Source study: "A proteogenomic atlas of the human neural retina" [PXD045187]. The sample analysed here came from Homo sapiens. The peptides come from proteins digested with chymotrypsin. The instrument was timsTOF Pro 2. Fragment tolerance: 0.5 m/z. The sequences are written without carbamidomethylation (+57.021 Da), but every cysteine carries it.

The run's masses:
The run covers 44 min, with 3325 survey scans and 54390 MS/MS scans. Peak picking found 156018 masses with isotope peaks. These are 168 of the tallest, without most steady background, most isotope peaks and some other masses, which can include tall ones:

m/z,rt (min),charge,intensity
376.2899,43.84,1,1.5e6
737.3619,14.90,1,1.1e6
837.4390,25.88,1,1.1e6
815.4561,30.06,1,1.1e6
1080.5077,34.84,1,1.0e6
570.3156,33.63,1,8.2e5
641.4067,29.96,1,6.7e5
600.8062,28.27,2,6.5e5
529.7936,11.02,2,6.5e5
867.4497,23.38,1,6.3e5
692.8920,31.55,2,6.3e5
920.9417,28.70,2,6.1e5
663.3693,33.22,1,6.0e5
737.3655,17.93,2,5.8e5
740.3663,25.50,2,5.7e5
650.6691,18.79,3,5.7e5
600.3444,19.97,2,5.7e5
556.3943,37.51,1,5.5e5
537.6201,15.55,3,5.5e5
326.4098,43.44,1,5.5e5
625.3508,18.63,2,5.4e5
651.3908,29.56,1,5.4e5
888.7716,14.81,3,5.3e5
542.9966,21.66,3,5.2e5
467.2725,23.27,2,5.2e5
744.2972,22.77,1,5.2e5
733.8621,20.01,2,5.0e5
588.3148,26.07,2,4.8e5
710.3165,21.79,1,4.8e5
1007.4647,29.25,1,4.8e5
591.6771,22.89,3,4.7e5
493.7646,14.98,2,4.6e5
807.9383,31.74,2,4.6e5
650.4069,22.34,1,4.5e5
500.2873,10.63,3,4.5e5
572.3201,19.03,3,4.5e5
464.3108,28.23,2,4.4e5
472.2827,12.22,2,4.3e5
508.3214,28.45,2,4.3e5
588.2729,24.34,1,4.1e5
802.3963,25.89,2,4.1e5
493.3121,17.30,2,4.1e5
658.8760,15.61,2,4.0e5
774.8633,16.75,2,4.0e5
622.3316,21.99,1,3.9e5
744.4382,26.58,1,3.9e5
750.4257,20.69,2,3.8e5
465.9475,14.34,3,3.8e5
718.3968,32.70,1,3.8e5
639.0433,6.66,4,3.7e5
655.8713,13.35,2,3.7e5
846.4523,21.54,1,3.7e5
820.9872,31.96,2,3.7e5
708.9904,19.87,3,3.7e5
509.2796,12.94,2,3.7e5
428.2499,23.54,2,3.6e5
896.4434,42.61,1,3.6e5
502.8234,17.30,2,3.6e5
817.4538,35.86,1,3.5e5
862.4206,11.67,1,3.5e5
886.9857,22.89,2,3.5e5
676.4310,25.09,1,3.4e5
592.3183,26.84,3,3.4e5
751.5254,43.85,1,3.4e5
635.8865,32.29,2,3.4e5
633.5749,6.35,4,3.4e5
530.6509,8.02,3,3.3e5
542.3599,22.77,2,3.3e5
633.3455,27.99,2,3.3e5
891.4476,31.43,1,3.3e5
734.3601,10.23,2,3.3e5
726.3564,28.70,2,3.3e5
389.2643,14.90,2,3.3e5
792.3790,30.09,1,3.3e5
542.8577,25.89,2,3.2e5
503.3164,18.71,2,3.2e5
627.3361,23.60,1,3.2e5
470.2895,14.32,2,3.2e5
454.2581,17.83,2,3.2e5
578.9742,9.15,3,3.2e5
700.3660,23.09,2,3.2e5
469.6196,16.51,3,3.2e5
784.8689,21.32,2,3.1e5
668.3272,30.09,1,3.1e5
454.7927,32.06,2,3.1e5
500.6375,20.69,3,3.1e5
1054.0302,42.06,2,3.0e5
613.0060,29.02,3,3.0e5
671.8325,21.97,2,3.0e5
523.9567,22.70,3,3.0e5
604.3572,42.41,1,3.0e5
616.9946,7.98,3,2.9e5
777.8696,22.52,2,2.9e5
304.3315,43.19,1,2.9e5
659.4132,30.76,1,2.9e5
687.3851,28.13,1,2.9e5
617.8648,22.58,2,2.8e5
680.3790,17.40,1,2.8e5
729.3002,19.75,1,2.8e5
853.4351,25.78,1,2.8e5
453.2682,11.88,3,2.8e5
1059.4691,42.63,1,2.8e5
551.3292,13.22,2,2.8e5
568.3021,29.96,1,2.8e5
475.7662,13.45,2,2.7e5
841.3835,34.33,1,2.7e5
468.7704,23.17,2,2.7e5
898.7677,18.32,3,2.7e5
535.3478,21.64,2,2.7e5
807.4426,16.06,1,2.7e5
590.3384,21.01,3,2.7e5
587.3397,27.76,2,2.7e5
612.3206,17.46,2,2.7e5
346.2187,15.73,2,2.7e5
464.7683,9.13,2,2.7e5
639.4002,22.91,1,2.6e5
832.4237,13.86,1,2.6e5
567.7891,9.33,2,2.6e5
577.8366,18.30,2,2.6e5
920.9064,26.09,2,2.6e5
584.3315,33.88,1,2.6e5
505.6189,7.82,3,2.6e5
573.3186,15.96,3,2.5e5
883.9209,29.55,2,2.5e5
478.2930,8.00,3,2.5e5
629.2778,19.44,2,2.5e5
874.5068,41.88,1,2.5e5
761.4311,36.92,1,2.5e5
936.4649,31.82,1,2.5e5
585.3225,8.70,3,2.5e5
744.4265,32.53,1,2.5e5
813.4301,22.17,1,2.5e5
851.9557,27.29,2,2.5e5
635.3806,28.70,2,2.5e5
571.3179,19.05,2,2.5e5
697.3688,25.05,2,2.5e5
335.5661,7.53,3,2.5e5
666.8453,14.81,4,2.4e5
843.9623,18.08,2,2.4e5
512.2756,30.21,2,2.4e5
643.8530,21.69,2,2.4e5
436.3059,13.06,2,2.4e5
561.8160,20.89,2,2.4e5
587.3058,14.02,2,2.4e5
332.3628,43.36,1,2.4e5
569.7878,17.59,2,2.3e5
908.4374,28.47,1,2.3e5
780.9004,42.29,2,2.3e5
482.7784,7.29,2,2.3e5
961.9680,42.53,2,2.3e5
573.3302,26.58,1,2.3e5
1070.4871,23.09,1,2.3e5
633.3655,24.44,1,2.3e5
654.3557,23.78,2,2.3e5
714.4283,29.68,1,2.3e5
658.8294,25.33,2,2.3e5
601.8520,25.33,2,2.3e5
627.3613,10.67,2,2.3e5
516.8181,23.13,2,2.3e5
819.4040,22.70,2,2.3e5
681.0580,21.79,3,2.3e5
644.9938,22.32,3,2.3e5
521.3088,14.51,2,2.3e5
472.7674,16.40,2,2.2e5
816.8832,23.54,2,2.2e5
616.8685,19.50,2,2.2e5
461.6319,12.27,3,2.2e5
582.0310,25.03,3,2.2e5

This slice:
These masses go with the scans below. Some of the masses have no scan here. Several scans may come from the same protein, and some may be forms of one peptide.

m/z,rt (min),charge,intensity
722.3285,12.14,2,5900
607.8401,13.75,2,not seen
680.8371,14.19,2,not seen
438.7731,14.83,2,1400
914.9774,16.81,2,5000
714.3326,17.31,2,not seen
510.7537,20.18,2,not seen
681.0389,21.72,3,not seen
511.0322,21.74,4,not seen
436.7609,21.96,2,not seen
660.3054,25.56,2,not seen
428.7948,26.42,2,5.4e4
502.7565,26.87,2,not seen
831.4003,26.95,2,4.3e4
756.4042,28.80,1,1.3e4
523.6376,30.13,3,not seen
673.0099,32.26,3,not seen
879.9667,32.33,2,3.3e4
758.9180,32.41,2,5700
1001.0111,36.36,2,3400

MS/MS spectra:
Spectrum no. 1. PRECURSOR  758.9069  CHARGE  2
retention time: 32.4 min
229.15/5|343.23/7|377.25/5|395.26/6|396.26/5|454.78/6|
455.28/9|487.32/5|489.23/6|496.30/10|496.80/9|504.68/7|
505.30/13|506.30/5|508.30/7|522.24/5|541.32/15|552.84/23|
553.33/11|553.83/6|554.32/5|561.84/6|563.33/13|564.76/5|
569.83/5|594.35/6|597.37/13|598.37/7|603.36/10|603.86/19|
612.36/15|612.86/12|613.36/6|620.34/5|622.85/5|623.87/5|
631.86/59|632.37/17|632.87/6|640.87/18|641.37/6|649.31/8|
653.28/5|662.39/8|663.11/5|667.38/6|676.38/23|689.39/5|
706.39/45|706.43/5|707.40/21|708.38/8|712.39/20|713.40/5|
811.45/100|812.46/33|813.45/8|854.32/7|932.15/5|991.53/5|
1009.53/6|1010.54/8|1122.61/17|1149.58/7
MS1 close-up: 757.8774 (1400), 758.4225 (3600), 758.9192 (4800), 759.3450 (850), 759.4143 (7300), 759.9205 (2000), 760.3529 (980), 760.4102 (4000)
Fragment matches: 395.26 is y4; 508.30 is y5 +L; 706.39 is y7 +PT; 597.37 is b5; 712.39 is b6 +D; 811.45 is b7 +V; 1009.53 is b9 +PT; 505.30 is b9++; 1122.61 is b10 +L; 612.36 is b11++ +T; 640.87 is b12++ +G; 676.38 is b13++ +A; 377.25 is y4-H2O; 991.53 is b9-H2O; 631.86 is b12-H2O++; 598.37 is b5 13C; 713.40 is b6 13C; 812.46 is b7 13C
Sequences that fit: {"NVRQVDVPTLTGAF": 0.99}
Protein: ATP synthase F(1) complex subunit delta, mitochondrial (ATP5F1D, P30049)

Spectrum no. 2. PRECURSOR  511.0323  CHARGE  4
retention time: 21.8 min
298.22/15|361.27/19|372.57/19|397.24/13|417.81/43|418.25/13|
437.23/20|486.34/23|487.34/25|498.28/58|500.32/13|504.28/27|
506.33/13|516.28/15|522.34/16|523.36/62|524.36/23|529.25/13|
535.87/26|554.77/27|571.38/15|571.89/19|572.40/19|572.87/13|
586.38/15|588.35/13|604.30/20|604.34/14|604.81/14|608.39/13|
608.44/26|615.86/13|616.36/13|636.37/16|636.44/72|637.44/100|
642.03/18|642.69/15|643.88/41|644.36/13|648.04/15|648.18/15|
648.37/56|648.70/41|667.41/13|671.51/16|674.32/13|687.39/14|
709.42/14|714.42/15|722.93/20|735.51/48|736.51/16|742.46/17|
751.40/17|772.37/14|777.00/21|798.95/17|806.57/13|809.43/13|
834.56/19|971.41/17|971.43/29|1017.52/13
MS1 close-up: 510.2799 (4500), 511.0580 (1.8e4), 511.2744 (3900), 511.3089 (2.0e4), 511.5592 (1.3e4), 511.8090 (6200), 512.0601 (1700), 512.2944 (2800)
Fragment matches: 397.24 is y3 +SKY; 498.28 is y4 +T; 971.43 is y9; 486.34 is y9++; 554.77 is y10++ +H; 604.30 is y11++ +V; 648.37 is y18+++; 523.36 is b5; 636.44 is b6 +L; 735.51 is b7 +V; 834.56 is b8 +V; 417.81 is b8++; 535.87 is b10++ +VH; 571.38 is b11++ +A; 772.37 is b15++; 506.33 is b5-NH3; 608.44 is a6; 806.57 is a8; 524.36 is b5 13C; 736.51 is b7 13C
Sequences that fit: {"VLRPGLVVVHAEDGTTSKY": 0.99}
Protein: ATP synthase F(1) complex subunit delta, mitochondrial (ATP5F1D, P30049)

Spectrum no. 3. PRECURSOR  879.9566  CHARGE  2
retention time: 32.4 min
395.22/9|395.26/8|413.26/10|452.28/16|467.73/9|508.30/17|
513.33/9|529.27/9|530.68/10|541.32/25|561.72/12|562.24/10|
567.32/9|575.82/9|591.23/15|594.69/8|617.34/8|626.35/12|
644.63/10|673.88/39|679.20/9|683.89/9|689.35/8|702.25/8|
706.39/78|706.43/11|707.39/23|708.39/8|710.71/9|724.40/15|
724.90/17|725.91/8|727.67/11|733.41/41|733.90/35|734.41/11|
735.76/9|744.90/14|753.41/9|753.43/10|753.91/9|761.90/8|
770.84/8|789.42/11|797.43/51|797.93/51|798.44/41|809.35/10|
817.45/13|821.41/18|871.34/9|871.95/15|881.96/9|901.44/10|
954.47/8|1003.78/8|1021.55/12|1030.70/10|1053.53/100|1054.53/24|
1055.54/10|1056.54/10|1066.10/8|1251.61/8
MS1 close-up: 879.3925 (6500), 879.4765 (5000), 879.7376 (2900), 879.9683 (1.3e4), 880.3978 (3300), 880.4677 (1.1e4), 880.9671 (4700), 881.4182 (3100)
Against scan 1, this peptide measures about 242.10 Da heavier. Shared peaks include that scan's y4, y5 and y7. Shifted by that mass, divided by the ion's charge: that scan's b6 to 954.47 (b9 here), b7 to 1053.53 (b10 here), b9 to 1251.61 (b12 here), b11++ to 733.41 (b14++ here), b13++ to 797.43 (b16++ here).
Fragment matches: 395.22 is y4; 508.30 is y5 +L; 706.39 is y7 +PT; 702.25 is y13++; 954.47 is b9; 1053.53 is b10 +V; 1251.61 is b12 +PT; 733.41 is b14++ +LT; 797.43 is b16++ +GA; 821.41 is b8-H2O; 617.34 is b12-H2O++; 1054.53 is b10 13C
Sequences that fit: {"NGANVRQVDVPTLTGAF": 0.99}
Protein: ATP synthase F(1) complex subunit delta, mitochondrial (ATP5F1D, P30049)

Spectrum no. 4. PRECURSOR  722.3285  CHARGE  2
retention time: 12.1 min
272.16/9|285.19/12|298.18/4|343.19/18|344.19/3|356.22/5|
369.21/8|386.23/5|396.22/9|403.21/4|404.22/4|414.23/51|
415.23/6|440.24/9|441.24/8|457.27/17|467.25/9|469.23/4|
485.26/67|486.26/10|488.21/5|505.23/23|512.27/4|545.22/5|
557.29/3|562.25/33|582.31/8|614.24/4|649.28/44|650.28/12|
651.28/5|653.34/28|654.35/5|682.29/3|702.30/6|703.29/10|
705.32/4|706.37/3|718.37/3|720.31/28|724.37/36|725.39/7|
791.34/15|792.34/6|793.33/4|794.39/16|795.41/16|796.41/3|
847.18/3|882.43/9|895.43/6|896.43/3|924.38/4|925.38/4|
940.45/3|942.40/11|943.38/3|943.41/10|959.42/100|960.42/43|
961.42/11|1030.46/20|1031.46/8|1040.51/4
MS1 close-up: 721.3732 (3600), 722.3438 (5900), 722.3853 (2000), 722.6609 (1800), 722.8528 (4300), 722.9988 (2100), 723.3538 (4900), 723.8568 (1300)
Fragment matches: 505.23 is y4; 562.25 is y5 +G; 649.28 is y6 +S; 720.31 is y7 +A; 791.34 is y8 +A; 959.42 is y10 +PA; 1030.46 is y11 +A; 272.16 is b3 +AEA; 343.19 is b4 +A; 414.23 is b5 +A; 485.26 is b6 +A; 582.31 is b7 +P; 653.34 is b8 +A; 724.37 is b9 +A; 795.41 is b10 +A; 882.43 is b11 +S; 488.21 is y4-NH3; 545.22 is y5-NH3; 702.30 is y7-H2O; 703.29 is y7-NH3; 942.40 is y10-NH3; 396.22 is b5-H2O; 467.25 is b6-H2O; 386.23 is a5; 457.27 is a6; 415.23 is b5 13C; 486.26 is b6 13C; 650.28 is y6 13C; 654.35 is b8 13C; 725.39 is b9 13C; 792.34 is y8 13C; 796.41 is b10 13C; 943.38 is y10-NH3 13C; 960.42 is y10 13C; 1031.46 is y11 13C
Sequences that fit: {"AEAAAAPAAASGPNQM(ox)": 0.99}
Protein: ATP synthase F(1) complex subunit delta, mitochondrial (ATP5F1D, P30049)

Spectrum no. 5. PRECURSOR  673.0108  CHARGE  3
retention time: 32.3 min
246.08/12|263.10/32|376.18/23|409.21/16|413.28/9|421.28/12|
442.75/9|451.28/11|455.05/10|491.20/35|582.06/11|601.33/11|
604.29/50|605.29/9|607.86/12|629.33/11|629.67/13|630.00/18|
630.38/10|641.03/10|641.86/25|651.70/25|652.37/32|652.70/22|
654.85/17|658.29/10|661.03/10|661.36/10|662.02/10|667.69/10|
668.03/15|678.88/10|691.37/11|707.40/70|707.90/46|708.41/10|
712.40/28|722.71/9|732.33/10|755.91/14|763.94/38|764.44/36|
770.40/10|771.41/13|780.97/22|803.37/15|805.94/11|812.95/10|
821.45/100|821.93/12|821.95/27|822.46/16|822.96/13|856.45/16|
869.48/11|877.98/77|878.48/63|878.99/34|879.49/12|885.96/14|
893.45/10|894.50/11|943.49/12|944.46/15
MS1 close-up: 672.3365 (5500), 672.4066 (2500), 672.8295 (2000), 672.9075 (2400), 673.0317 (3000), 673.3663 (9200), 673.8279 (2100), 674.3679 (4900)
Fragment matches: 607.86 is y11++; 678.88 is y13++ +AA; 707.40 is y14++ +G; 763.94 is y15++ +L; 821.45 is y16++ +D; 877.98 is y17++ +L; 263.10 is b2 +DM(ox); 376.18 is b3 +L; 491.20 is b4 +D; 604.29 is b5 +L; 661.36 is b6 +G; 732.33 is b7 +A; 803.37 is b8 +A; 943.49 is b18++; 770.40 is y7-H2O or b15-H2O++; 605.29 is b5 13C
Sequences that fit: {"DM(ox)LDLGAAKANLEKAQAEL": 0.99}
Protein: ATP synthase F(1) complex subunit delta, mitochondrial (ATP5F1D, P30049)

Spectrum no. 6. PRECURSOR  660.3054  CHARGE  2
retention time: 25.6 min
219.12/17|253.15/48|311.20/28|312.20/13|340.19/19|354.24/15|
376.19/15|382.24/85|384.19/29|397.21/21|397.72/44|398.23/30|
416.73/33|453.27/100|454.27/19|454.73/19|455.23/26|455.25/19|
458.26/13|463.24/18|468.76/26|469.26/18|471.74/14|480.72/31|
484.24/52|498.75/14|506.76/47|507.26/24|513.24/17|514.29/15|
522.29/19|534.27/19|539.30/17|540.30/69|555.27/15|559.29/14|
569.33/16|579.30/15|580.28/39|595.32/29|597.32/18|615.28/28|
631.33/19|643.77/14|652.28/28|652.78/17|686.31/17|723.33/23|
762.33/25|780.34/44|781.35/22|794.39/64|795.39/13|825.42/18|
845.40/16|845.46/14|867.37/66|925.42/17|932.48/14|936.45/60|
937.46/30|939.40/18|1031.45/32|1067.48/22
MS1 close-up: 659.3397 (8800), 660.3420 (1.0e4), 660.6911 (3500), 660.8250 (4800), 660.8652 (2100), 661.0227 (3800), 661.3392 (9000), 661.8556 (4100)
Fragment matches: 253.15 is y2 +SF; 384.19 is y3 +M; 723.33 is y6 +PNQ; 780.34 is y7 +G; 867.37 is y8 +S; 311.20 is b4; 382.24 is b5 +A; 453.27 is b6 +A; 540.30 is b7 +S; 597.32 is b8 +G; 936.45 is b11 +PNQ; 1067.48 is b12 +M; 762.33 is y7-H2O; 522.29 is b7-H2O; 579.30 is b8-H2O; 354.24 is a5; 569.33 is a8; 454.27 is b6 13C; 781.35 is y7 13C; 937.46 is b11 13C
Sequences that fit: {"AAPAAASGPNQMSF": 0.99}
Protein: ATP synthase F(1) complex subunit delta, mitochondrial (ATP5F1D, P30049)

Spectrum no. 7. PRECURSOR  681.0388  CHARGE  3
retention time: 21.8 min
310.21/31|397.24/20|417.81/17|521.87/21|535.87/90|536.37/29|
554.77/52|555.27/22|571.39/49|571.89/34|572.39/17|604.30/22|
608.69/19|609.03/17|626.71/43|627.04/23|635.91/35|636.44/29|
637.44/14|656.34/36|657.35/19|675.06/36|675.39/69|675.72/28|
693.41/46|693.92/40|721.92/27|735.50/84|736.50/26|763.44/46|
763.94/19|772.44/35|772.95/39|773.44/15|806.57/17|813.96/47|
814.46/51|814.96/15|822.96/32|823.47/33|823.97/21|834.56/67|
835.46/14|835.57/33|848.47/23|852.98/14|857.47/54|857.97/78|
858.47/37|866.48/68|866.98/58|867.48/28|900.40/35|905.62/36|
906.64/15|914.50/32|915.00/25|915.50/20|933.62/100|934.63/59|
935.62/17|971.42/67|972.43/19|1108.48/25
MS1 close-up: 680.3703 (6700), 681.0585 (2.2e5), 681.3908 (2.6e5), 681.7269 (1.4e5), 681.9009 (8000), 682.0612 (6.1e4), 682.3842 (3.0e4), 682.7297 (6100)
The same neutral mass as scan 2, in a different charge state and at about the same time. The peaks in common include scan 2's b8++, b10++, b11++, b15++, y3, y9, y10++ and y11++.
Fragment matches: 310.21 is y2 +KY; 397.24 is y3 +S; 656.34 is y6 +GTT; 900.40 is y8 +ED; 971.42 is y9 +A; 1108.48 is y10 +H; 554.77 is y10++; 604.30 is y11++ +V; 915.00 is y17++; 636.44 is b6; 735.50 is b7 +V; 834.56 is b8 +V; 417.81 is b8++; 933.62 is b9 +V; 535.87 is b10++ +H; 571.39 is b11++ +A; 635.91 is b12++ +E; 693.41 is b13++ +D; 721.92 is b14++ +G; 772.44 is b15++ +T; 822.96 is b16++ +T; 866.48 is b17++ +S; 627.04 is b12-H2O++; 806.57 is a8; 675.39 is p-H2O+++; 637.44 is b6 13C; 657.35 is y6 13C; 736.50 is b7 13C; 835.46 is b8 13C; 934.63 is b9 13C; 972.43 is y9 13C
Sequences that fit: {"VLRPGLVVVHAEDGTTSKY": 0.99}
Protein: ATP synthase F(1) complex subunit delta, mitochondrial (ATP5F1D, P30049)

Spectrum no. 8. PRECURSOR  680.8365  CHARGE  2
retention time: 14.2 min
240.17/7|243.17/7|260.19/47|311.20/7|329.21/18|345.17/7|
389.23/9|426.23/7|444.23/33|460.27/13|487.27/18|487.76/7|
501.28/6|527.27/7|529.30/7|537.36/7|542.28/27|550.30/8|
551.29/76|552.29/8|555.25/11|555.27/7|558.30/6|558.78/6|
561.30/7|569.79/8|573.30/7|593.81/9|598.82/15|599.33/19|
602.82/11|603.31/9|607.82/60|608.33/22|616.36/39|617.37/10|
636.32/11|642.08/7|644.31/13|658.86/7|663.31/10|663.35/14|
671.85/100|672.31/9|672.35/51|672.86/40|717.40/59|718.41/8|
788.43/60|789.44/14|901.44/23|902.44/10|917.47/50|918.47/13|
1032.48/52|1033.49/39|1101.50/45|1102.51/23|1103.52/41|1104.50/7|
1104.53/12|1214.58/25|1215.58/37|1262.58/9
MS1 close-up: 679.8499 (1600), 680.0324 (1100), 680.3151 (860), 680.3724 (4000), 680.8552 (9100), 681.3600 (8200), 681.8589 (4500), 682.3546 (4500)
Fragment matches: 260.19 is y2 +IQ; 389.23 is y3 +E; 460.27 is y4 +A; 616.36 is y5 +R; 717.40 is y6 +T; 788.43 is y7 +A; 917.47 is y8 +E; 1032.48 is y9 +D; 1103.52 is y10 +A; 602.82 is y11++ +T; 329.21 is b4; 444.23 is b5 +D; 573.30 is b6 +E; 644.31 is b7 +A; 901.44 is b9 +TR; 1101.50 is b11 +AE; 551.29 is b11++; 1214.58 is b12 +I; 607.82 is b12++; 243.17 is y2-NH3; 599.33 is y5-NH3; 593.81 is y11-H2O++; 240.17 is b3-H2O; 311.20 is b4-H2O; 426.23 is b5-H2O; 555.25 is b6-H2O; 671.85 is p-H2O++; 617.37 is y5 13C; 718.41 is y6 13C; 789.44 is y7 13C; 902.44 is b9 13C; 918.47 is y8 13C; 1033.49 is y9 13C; 1102.51 is b11 13C; 1104.50 is y10 13C
Sequences that fit: {"VGTADEATRAEIQ": 0.99}
Protein: ATP synthase F(1) complex subunit delta, mitochondrial (ATP5F1D, P30049)

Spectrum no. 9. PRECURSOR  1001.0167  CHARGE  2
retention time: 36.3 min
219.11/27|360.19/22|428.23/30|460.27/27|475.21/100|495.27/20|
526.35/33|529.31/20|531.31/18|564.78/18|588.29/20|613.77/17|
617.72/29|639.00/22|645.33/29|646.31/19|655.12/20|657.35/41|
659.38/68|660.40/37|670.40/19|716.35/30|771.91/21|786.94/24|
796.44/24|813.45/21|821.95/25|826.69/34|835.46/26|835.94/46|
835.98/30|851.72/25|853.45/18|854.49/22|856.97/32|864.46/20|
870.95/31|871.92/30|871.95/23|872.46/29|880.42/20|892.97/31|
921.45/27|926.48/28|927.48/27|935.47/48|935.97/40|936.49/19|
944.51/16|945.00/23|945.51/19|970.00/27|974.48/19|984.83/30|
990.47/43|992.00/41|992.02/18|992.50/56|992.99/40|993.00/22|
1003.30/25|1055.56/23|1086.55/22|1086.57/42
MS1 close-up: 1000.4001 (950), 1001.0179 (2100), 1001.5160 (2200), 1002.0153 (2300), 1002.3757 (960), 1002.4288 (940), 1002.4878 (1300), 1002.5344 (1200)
Compared with scan 5, this peptide measures about 15.99 Da lighter. Shifted by that mass: that scan's b3 to 360.19, b4 to 475.21, b5 to 588.29, b6 to 645.33, b7 to 716.35.
Fragment matches: 460.27 is y4; 531.31 is y5 +A; 659.38 is y6 +K; 1086.57 is y10; 360.19 is b3 +DML; 475.21 is b4 +D; 588.29 is b5 +L; 645.33 is b6 +G; 716.35 is b7 +A; 870.95 is b17++; 935.47 is b18++ +E; 219.11 is a2; 992.50 is p-H2O++; 660.40 is y6 13C
Sequences that fit: {"DMLDLGAAKANLEKAQAEL": 0.99}
Protein: ATP synthase F(1) complex subunit delta, mitochondrial (ATP5F1D, P30049)

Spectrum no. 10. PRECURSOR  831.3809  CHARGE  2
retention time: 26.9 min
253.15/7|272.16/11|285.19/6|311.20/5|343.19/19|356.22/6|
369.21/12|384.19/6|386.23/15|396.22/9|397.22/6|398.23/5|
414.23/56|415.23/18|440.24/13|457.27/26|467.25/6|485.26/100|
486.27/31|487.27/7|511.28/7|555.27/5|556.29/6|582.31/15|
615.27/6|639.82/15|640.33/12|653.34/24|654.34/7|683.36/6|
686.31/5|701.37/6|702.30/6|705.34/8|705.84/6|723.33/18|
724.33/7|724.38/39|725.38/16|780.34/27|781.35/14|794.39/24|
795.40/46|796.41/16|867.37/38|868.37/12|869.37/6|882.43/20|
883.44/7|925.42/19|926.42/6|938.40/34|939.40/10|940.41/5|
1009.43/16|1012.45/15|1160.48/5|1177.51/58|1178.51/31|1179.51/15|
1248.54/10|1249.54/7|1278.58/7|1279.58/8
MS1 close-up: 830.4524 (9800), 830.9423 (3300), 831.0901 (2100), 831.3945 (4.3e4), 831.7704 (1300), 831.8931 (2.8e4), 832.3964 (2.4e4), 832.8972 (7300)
Relative to scan 6, this peptide measures about 342.15 Da heavier. The peaks in common include that scan's y2, y3, y6, y7 and y8. Shifted by that mass: that scan's b4 to 653.34 (b8 here), b5 to 724.38 (b9 here), b6 to 795.40 (b10 here), b7 to 882.43 (b11 here), b11 to 1278.58 (b15 here).
Fragment matches: 253.15 is y2 +SF; 384.19 is y3 +M; 723.33 is y6 +PNQ; 780.34 is y7 +G; 867.37 is y8 +S; 938.40 is y9 +A; 1009.43 is y10 +A; 1177.51 is y12 +PA; 1248.54 is y13 +A; 272.16 is b3 +AEA; 343.19 is b4 +A; 414.23 is b5 +A; 485.26 is b6 +A; 582.31 is b7 +P; 653.34 is b8 +A; 724.38 is b9 +A; 795.40 is b10 +A; 882.43 is b11 +S; 1278.58 is b15; 705.34 is y6-H2O; 1160.48 is y12-NH3; 396.22 is b5-H2O; 467.25 is b6-H2O; 386.23 is a5; 457.27 is a6; 415.23 is b5 13C; 486.27 is b6 13C; 654.34 is b8 13C; 725.38 is b9 13C; 781.35 is y7 13C; 796.41 is b10 13C; 868.37 is y8 13C; 883.44 is b11 13C; 1178.51 is y12 13C; 1249.54 is y13 13C
Sequences that fit: {"AEAAAAPAAASGPNQMSF": 0.99}
Protein: ATP synthase F(1) complex subunit delta, mitochondrial (ATP5F1D, P30049)

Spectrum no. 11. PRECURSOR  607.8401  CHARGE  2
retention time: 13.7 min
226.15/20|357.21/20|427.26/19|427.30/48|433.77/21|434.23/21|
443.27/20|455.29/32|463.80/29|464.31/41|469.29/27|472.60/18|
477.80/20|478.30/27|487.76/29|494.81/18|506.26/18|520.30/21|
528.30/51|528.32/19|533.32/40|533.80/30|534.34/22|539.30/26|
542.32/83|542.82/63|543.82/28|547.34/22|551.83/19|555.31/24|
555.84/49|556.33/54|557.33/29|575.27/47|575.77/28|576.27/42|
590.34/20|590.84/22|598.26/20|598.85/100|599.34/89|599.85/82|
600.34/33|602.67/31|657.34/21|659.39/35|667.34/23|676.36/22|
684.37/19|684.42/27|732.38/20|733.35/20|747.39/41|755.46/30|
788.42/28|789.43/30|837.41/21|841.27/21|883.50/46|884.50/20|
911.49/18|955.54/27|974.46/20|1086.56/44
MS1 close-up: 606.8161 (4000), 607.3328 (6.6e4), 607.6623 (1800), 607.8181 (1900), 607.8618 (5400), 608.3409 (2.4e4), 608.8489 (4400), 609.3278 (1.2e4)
Against scan 9, the neutral mass is about 786.35 Da lighter. The peaks in common include scan 9's y6 and y10. Shifted by that mass, divided by the ion's charge: scan 9's b18++ to 542.32 (b10++ here).
Fragment matches: 659.39 is y6; 788.42 is y7 +E; 1086.56 is y10 +ANL; 427.30 is b4; 556.33 is b5 +E; 684.42 is b6 +K; 755.46 is b7 +A; 883.50 is b8 +Q; 542.32 is b10++ +AE; 443.27 is y4-NH3; 539.30 is b5-NH3; 667.34 is b6-NH3; 528.32 is a5; 598.85 is p-H2O++
Sequences that fit: {"KANLEKAQAEL": 0.99}
Protein: ATP synthase F(1) complex subunit delta, mitochondrial (ATP5F1D, P30049)

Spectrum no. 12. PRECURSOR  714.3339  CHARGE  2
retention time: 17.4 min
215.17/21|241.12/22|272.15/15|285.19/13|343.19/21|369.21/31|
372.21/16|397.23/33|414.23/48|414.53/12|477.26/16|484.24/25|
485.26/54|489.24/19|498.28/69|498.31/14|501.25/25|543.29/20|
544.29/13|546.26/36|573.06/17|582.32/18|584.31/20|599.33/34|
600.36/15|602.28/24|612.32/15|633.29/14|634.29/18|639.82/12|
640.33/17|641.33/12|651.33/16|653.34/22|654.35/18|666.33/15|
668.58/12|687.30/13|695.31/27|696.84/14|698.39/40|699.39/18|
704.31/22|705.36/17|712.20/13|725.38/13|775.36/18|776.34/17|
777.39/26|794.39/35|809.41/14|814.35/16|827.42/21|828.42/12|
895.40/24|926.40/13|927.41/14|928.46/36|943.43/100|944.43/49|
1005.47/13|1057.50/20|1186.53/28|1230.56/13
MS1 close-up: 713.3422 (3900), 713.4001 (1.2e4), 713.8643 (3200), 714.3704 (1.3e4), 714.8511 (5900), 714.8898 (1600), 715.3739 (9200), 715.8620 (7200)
Against scan 4, the neutral mass is about 15.99 Da lighter. Recurring here: scan 4's b3, b4, b5, b6, b7 and b8. Shifted by that mass: that scan's y4 to 489.24, y5 to 546.26, y6 to 633.29, y7 to 704.31, y8 to 775.36.
Fragment matches: 489.24 is y4; 546.26 is y5 +G; 633.29 is y6 +S; 704.31 is y7 +A; 775.36 is y8 +A; 943.43 is y10 +PA; 272.15 is b3 +AEA; 343.19 is b4 +A; 414.23 is b5 +A; 485.26 is b6 +A; 582.32 is b7 +P; 653.34 is b8 +A; 687.30 is y7-NH3; 926.40 is y10-NH3; 777.39 is b10-H2O; 944.43 is y10 13C
Sequences that fit: {"AEAAAAPAAASGPNQM": 0.99}
Protein: ATP synthase F(1) complex subunit delta, mitochondrial (ATP5F1D, P30049)

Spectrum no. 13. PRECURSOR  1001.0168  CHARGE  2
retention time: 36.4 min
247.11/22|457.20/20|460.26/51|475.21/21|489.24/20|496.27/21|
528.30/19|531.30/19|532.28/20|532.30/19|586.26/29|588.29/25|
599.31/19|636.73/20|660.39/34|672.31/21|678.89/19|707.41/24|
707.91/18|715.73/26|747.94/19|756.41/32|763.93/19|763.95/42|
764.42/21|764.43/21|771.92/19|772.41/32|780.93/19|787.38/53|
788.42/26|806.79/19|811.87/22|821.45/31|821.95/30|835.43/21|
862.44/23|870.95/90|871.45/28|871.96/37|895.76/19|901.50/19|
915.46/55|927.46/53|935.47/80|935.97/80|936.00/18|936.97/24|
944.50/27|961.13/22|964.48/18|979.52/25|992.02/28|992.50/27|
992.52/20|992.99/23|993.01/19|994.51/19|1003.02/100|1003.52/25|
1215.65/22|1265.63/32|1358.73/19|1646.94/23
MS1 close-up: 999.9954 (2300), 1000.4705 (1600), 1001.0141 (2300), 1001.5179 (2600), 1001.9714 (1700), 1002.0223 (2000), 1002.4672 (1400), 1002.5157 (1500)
The same precursor as scan 9 and at about the same time. The peaks in common include that scan's b4, b5, b17++, b18++, y4 and y5.
Fragment matches: 460.26 is y4; 531.30 is y5 +A; 788.42 is y7 +EK; 901.50 is y8 +L; 678.89 is y13++; 707.41 is y14++ +G; 763.95 is y15++ +L; 821.45 is y16++ +D; 247.11 is b2 +DM; 475.21 is b4 +LD; 588.29 is b5 +L; 787.38 is b8 +GAA; 915.46 is b9 +K; 835.43 is b16++; 870.95 is b17++ +A; 935.47 is b18++ +E; 457.20 is b4-H2O; 992.02 is p-H2O++
Sequences that fit: {"DMLDLGAAKANLEKAQAEL": 0.99}
Protein: ATP synthase F(1) complex subunit delta, mitochondrial (ATP5F1D, P30049)

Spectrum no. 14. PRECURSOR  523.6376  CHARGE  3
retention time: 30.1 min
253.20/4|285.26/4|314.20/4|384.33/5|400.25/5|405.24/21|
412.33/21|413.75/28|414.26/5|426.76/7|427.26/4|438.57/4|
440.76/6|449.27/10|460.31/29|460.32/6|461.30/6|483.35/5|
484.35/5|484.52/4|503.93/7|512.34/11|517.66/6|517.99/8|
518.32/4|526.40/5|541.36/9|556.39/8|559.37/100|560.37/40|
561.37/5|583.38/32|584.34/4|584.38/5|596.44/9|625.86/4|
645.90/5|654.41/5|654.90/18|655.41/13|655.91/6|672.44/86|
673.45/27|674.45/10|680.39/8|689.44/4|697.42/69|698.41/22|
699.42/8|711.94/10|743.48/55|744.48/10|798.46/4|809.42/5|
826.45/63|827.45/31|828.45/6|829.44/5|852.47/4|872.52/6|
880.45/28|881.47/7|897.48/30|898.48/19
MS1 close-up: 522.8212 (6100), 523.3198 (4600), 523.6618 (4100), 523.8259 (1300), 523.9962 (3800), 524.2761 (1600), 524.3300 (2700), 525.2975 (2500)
Fragment matches: 460.31 is y4; 559.37 is y5 +V; 672.44 is y6 +L; 743.48 is y7 +A; 872.52 is y8 +E; 512.34 is b4; 583.38 is b5 +A; 697.42 is b6 +N; 826.45 is b7 +E; 413.75 is b7++; 897.48 is b8 +A; 449.27 is b8++; 654.90 is b12++; 314.20 is y3-H2O; 541.36 is y5-H2O; 654.41 is y6-H2O; 253.20 is b2-NH3; 680.39 is b6-NH3; 880.45 is b8-NH3; 560.37 is y5 13C; 584.34 is b5 13C; 673.45 is y6 13C; 698.41 is b6 13C; 744.48 is y7 13C; 827.45 is b7 13C; 881.47 is b8-NH3 13C; 898.48 is b8 13C
Sequences that fit: {"IRIEANEALVKALE": 0.99}
Protein: ATP synthase F(1) complex subunit delta, mitochondrial (ATP5F1D, P30049)

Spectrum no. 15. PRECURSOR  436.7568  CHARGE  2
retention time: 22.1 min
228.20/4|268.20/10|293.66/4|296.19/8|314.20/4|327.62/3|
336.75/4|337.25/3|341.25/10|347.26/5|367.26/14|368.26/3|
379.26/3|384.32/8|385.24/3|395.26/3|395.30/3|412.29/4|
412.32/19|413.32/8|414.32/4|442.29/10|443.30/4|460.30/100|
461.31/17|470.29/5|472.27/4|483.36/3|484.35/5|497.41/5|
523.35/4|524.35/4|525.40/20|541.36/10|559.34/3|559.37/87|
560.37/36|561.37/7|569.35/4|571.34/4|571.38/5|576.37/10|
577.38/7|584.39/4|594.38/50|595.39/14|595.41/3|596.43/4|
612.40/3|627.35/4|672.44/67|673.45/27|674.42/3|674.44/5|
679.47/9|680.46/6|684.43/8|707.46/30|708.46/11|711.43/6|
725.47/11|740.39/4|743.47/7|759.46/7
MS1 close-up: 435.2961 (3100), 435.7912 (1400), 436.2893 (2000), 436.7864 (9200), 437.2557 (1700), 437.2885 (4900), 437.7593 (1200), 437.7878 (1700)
Against scan 14, the neutral mass is about 696.39 Da lighter. Recurring here: scan 14's y4, y5, y6 and y7.
Fragment matches: 460.30 is y4; 559.37 is y5 +V; 672.44 is y6 +L; 743.47 is y7 +A; 541.36 is b5; 612.40 is b6 +A; 725.47 is b7 +L; 442.29 is y4-H2O; 296.19 is b3-H2O; 395.30 is b4-H2O; 523.35 is b5-H2O; 594.38 is b6-H2O; 707.46 is b7-H2O; 461.31 is y4 13C; 560.37 is y5 13C; 673.45 is y6 13C
Sequences that fit: {"EALVKALE": 0.99}
Protein: ATP synthase F(1) complex subunit delta, mitochondrial (ATP5F1D, P30049)

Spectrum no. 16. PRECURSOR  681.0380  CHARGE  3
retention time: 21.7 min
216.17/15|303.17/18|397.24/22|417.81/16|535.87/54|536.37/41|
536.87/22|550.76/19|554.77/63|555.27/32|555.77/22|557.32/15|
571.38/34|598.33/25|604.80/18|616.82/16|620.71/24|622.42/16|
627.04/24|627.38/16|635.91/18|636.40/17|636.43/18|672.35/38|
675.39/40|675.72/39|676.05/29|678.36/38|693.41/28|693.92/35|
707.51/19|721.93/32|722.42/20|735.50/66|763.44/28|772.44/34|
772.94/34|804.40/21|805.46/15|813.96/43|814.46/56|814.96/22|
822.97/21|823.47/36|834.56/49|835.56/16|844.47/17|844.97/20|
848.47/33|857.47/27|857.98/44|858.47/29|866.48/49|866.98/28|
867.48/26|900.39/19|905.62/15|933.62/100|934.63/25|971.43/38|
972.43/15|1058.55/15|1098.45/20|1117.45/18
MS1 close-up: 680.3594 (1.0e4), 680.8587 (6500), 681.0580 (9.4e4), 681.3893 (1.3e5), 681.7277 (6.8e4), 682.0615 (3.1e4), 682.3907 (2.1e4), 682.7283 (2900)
Same precursor as scan 7 and at about the same time. Recurring here: scan 7's b13++, b14++, b15++, b16++, b17++, y3, y8 and y10++.
Fragment matches: 397.24 is y3 +SKY; 900.39 is y8; 554.77 is y10++ +HA; 636.43 is b6; 735.50 is b7 +V; 834.56 is b8 +V; 417.81 is b8++; 933.62 is b9 +V; 535.87 is b10++ +H; 571.38 is b11++ +A; 635.91 is b12++ +E; 693.41 is b13++ +D; 721.93 is b14++ +G; 772.44 is b15++ +T; 822.97 is b16++ +T; 866.48 is b17++ +S; 627.04 is b12-H2O++; 763.44 is b15-H2O++; 857.47 is b17-H2O++; 707.51 is a7; 971.43 is y9 or y18++; 675.39 is p-H2O+++; 835.56 is b8 13C; 934.63 is b9 13C
Sequences that fit: {"VLRPGLVVVHAEDGTTSKY": 0.99}
Protein: ATP synthase F(1) complex subunit delta, mitochondrial (ATP5F1D, P30049)

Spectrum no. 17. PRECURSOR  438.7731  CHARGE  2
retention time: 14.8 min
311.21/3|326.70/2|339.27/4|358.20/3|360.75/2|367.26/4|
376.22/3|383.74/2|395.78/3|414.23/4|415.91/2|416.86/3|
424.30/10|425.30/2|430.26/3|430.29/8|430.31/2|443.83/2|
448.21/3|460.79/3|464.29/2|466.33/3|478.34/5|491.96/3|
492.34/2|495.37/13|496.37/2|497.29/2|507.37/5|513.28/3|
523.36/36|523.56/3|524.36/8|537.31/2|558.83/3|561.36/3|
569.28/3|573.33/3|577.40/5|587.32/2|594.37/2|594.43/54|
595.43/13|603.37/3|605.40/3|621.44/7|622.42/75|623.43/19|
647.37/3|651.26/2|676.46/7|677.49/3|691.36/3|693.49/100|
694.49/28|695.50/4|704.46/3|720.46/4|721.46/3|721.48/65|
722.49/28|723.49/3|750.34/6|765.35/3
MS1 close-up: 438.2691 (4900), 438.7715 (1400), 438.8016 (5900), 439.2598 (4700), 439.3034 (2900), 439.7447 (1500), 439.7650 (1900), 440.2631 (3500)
Fragment matches: 623.43 is y6; 720.46 is y7 +P; 311.21 is b3 +RPG; 424.30 is b4 +L; 523.36 is b5 +V; 622.42 is b6 +V; 721.48 is b7 +V; 704.46 is b7-NH3; 495.37 is a5; 425.30 is b4 13C; 722.49 is b7 13C
Sequences that fit: {"RPGLVVVH": 0.99}
Protein: ATP synthase F(1) complex subunit delta, mitochondrial (ATP5F1D, P30049)

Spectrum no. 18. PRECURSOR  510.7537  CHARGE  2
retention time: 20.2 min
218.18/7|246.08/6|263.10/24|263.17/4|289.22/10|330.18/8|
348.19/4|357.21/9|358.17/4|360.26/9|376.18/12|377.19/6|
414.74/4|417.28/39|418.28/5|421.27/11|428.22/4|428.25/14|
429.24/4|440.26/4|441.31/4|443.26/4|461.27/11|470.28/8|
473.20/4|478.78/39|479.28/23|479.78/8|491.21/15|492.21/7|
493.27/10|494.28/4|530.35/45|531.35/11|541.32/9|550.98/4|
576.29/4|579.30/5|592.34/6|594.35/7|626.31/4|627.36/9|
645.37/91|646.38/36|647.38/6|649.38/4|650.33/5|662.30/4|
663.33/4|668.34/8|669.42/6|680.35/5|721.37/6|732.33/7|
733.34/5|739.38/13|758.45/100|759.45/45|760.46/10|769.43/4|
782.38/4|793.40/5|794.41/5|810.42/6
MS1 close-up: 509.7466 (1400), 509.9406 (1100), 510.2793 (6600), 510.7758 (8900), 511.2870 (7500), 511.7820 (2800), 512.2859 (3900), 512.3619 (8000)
Compared with scan 5, the neutral mass is about 996.52 Da lighter. Shared peaks include that scan's b2, b3, b4 and b7.
Fragment matches: 218.18 is y2 +KA; 289.22 is y3 +A; 360.26 is y4 +A; 417.28 is y5 +G; 530.35 is y6 +L; 645.37 is y7 +D; 758.45 is y8 +L; 263.10 is b2 +DM(ox); 376.18 is b3 +L; 491.21 is b4 +D; 732.33 is b7 +LGA; 627.36 is y7-H2O; 473.20 is b4-H2O; 348.19 is a3; 576.29 is a5; 418.28 is y5 13C; 531.35 is y6 13C; 646.38 is y7 13C; 759.45 is y8 13C
Sequences that fit: {"DM(ox)LDLGAAKA": 0.95}
Protein: ATP synthase F(1) complex subunit delta, mitochondrial (ATP5F1D, P30049)

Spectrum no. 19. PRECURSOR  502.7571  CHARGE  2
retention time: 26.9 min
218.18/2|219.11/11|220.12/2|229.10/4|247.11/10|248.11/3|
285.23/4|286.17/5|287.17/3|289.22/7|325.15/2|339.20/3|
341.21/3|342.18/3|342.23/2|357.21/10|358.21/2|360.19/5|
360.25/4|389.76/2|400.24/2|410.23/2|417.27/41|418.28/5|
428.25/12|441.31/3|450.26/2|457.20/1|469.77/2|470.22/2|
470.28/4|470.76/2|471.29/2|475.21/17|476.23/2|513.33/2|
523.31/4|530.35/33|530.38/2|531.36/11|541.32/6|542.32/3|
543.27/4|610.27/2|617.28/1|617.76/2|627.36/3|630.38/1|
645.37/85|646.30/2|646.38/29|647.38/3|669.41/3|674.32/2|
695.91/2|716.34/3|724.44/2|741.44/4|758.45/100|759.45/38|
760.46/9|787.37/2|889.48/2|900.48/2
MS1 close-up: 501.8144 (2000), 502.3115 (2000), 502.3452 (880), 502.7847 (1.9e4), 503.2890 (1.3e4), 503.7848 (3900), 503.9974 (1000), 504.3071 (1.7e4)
Relative to scan 18, the neutral mass is about 15.99 Da lighter. The peaks in common include scan 18's y2, y3, y5, y6, y7 and y8. Moved by the same mass: scan 18's b2 to 247.11, b4 to 475.21, b7 to 716.34.
Fragment matches: 218.18 is y2 +KA; 289.22 is y3 +A; 417.27 is y5 +GA; 530.35 is y6 +L; 645.37 is y7 +D; 758.45 is y8 +L; 247.11 is b2 +DM; 475.21 is b4 +LD; 716.34 is b7 +LGA; 787.37 is b8 +A; 741.44 is y8-NH3; 229.10 is b2-H2O; 219.11 is a2; 418.28 is y5 13C; 476.23 is b4 13C; 646.30 is y7 13C; 759.45 is y8 13C
Sequences that fit: {"DMLDLGAAKA": 0.99}
Protein: ATP synthase F(1) complex subunit delta, mitochondrial (ATP5F1D, P30049)

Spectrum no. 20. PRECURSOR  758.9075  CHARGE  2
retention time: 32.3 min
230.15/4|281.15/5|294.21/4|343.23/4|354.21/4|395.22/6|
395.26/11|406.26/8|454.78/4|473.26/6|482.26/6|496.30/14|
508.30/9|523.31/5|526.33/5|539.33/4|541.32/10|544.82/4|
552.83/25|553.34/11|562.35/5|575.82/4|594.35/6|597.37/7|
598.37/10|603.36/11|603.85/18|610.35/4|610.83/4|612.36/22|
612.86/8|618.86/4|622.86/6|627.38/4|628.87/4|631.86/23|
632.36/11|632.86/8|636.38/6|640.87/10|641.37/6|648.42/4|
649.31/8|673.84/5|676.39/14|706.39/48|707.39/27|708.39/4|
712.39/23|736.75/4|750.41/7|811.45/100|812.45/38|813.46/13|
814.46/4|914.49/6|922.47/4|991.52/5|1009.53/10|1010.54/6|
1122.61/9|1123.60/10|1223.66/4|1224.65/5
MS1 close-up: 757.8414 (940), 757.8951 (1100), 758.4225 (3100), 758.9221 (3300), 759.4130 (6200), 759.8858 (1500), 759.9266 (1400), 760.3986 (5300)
Same precursor as scan 1 and at about the same time. Shared peaks include scan 1's b9, b10, b11++, b12++, b13++, y4, y5 and y7.
Fragment matches: 294.21 is y3 +GAF; 395.26 is y4 +T; 508.30 is y5 +L; 706.39 is y7 +PT; 597.37 is b5; 712.39 is b6 +D; 811.45 is b7 +V; 1009.53 is b9 +PT; 1122.61 is b10 +L; 1223.66 is b11 +T; 612.36 is b11++; 640.87 is b12++ +G; 676.39 is b13++ +A; 991.52 is b9-H2O; 707.39 is y7 13C; 812.45 is b7 13C; 1010.54 is b9 13C
Sequences that fit: {"NVRQVDVPTLTGAF": 0.99}
Protein: ATP synthase F(1) complex subunit delta, mitochondrial (ATP5F1D, P30049)

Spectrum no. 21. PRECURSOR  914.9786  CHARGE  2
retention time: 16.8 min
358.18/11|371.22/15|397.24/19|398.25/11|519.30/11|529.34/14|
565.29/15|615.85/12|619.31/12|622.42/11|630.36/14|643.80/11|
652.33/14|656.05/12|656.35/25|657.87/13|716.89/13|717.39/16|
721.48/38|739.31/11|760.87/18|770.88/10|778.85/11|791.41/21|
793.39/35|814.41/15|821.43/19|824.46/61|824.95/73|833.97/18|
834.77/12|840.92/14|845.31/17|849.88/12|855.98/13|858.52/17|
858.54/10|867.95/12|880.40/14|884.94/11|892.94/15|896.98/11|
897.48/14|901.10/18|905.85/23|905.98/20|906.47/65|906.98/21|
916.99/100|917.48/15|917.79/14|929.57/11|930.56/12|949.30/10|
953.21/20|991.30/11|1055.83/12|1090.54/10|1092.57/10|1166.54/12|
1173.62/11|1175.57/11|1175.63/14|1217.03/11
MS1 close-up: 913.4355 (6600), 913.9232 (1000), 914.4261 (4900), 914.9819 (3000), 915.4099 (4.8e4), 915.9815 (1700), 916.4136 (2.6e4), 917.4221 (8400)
Compared with scan 16, the neutral mass is about 212.15 Da lighter. The peaks in common include scan 16's y3. Moved by the same mass: scan 16's b8 to 622.42 (b6 here), b9 to 721.48 (b7 here).
Fragment matches: 397.24 is y3 +SKY; 656.35 is y6 +GTT; 622.42 is b6; 721.48 is b7 +V; 858.52 is b8 +H; 929.57 is b9 +A; 1173.62 is b11 +ED; 824.46 is b16++; 1090.54 is y10-H2O; 906.47 is p-H2O++
Sequences that fit: {"RPGLVVVHAEDGTTSKY": 0.99}
Protein: ATP synthase F(1) complex subunit delta, mitochondrial (ATP5F1D, P30049)

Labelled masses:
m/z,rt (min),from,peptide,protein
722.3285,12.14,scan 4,AEAAAAPAAASGPNQM(ox),ATP5F1D
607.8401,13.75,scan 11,KANLEKAQAEL,ATP5F1D
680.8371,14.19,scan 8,VGTADEATRAEIQ,ATP5F1D
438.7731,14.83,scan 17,RPGLVVVH,ATP5F1D
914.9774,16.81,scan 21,RPGLVVVHAEDGTTSKY,ATP5F1D
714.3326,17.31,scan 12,AEAAAAPAAASGPNQM,ATP5F1D
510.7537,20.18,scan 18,DM(ox)LDLGAAKA,ATP5F1D
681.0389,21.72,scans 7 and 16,VLRPGLVVVHAEDGTTSKY,ATP5F1D
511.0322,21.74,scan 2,VLRPGLVVVHAEDGTTSKY,ATP5F1D
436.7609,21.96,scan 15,EALVKALE,ATP5F1D
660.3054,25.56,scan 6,AAPAAASGPNQMSF,ATP5F1D
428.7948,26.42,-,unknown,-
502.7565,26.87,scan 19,DMLDLGAAKA,ATP5F1D
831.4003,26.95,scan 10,AEAAAAPAAASGPNQMSF,ATP5F1D
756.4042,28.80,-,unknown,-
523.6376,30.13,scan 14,IRIEANEALVKALE,ATP5F1D
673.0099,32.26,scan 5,DM(ox)LDLGAAKANLEKAQAEL,ATP5F1D
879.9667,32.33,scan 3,NGANVRQVDVPTLTGAF,ATP5F1D
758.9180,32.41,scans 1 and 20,NVRQVDVPTLTGAF,ATP5F1D
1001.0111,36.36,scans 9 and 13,DMLDLGAAKANLEKAQAEL,ATP5F1D

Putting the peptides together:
- Scans 1, 2, 3, 4, 5, 6, 7, 8, 9, 10, 11, 12, 13, 14, 15, 16, 17, 18, 19, 20 and 21: 14 peptides of ATP synthase F(1) complex subunit delta, mitochondrial (ATP5F1D, P30049). These scans cover residues 23-40, 51-67, 79-97 and 123-168 of its 168 residues.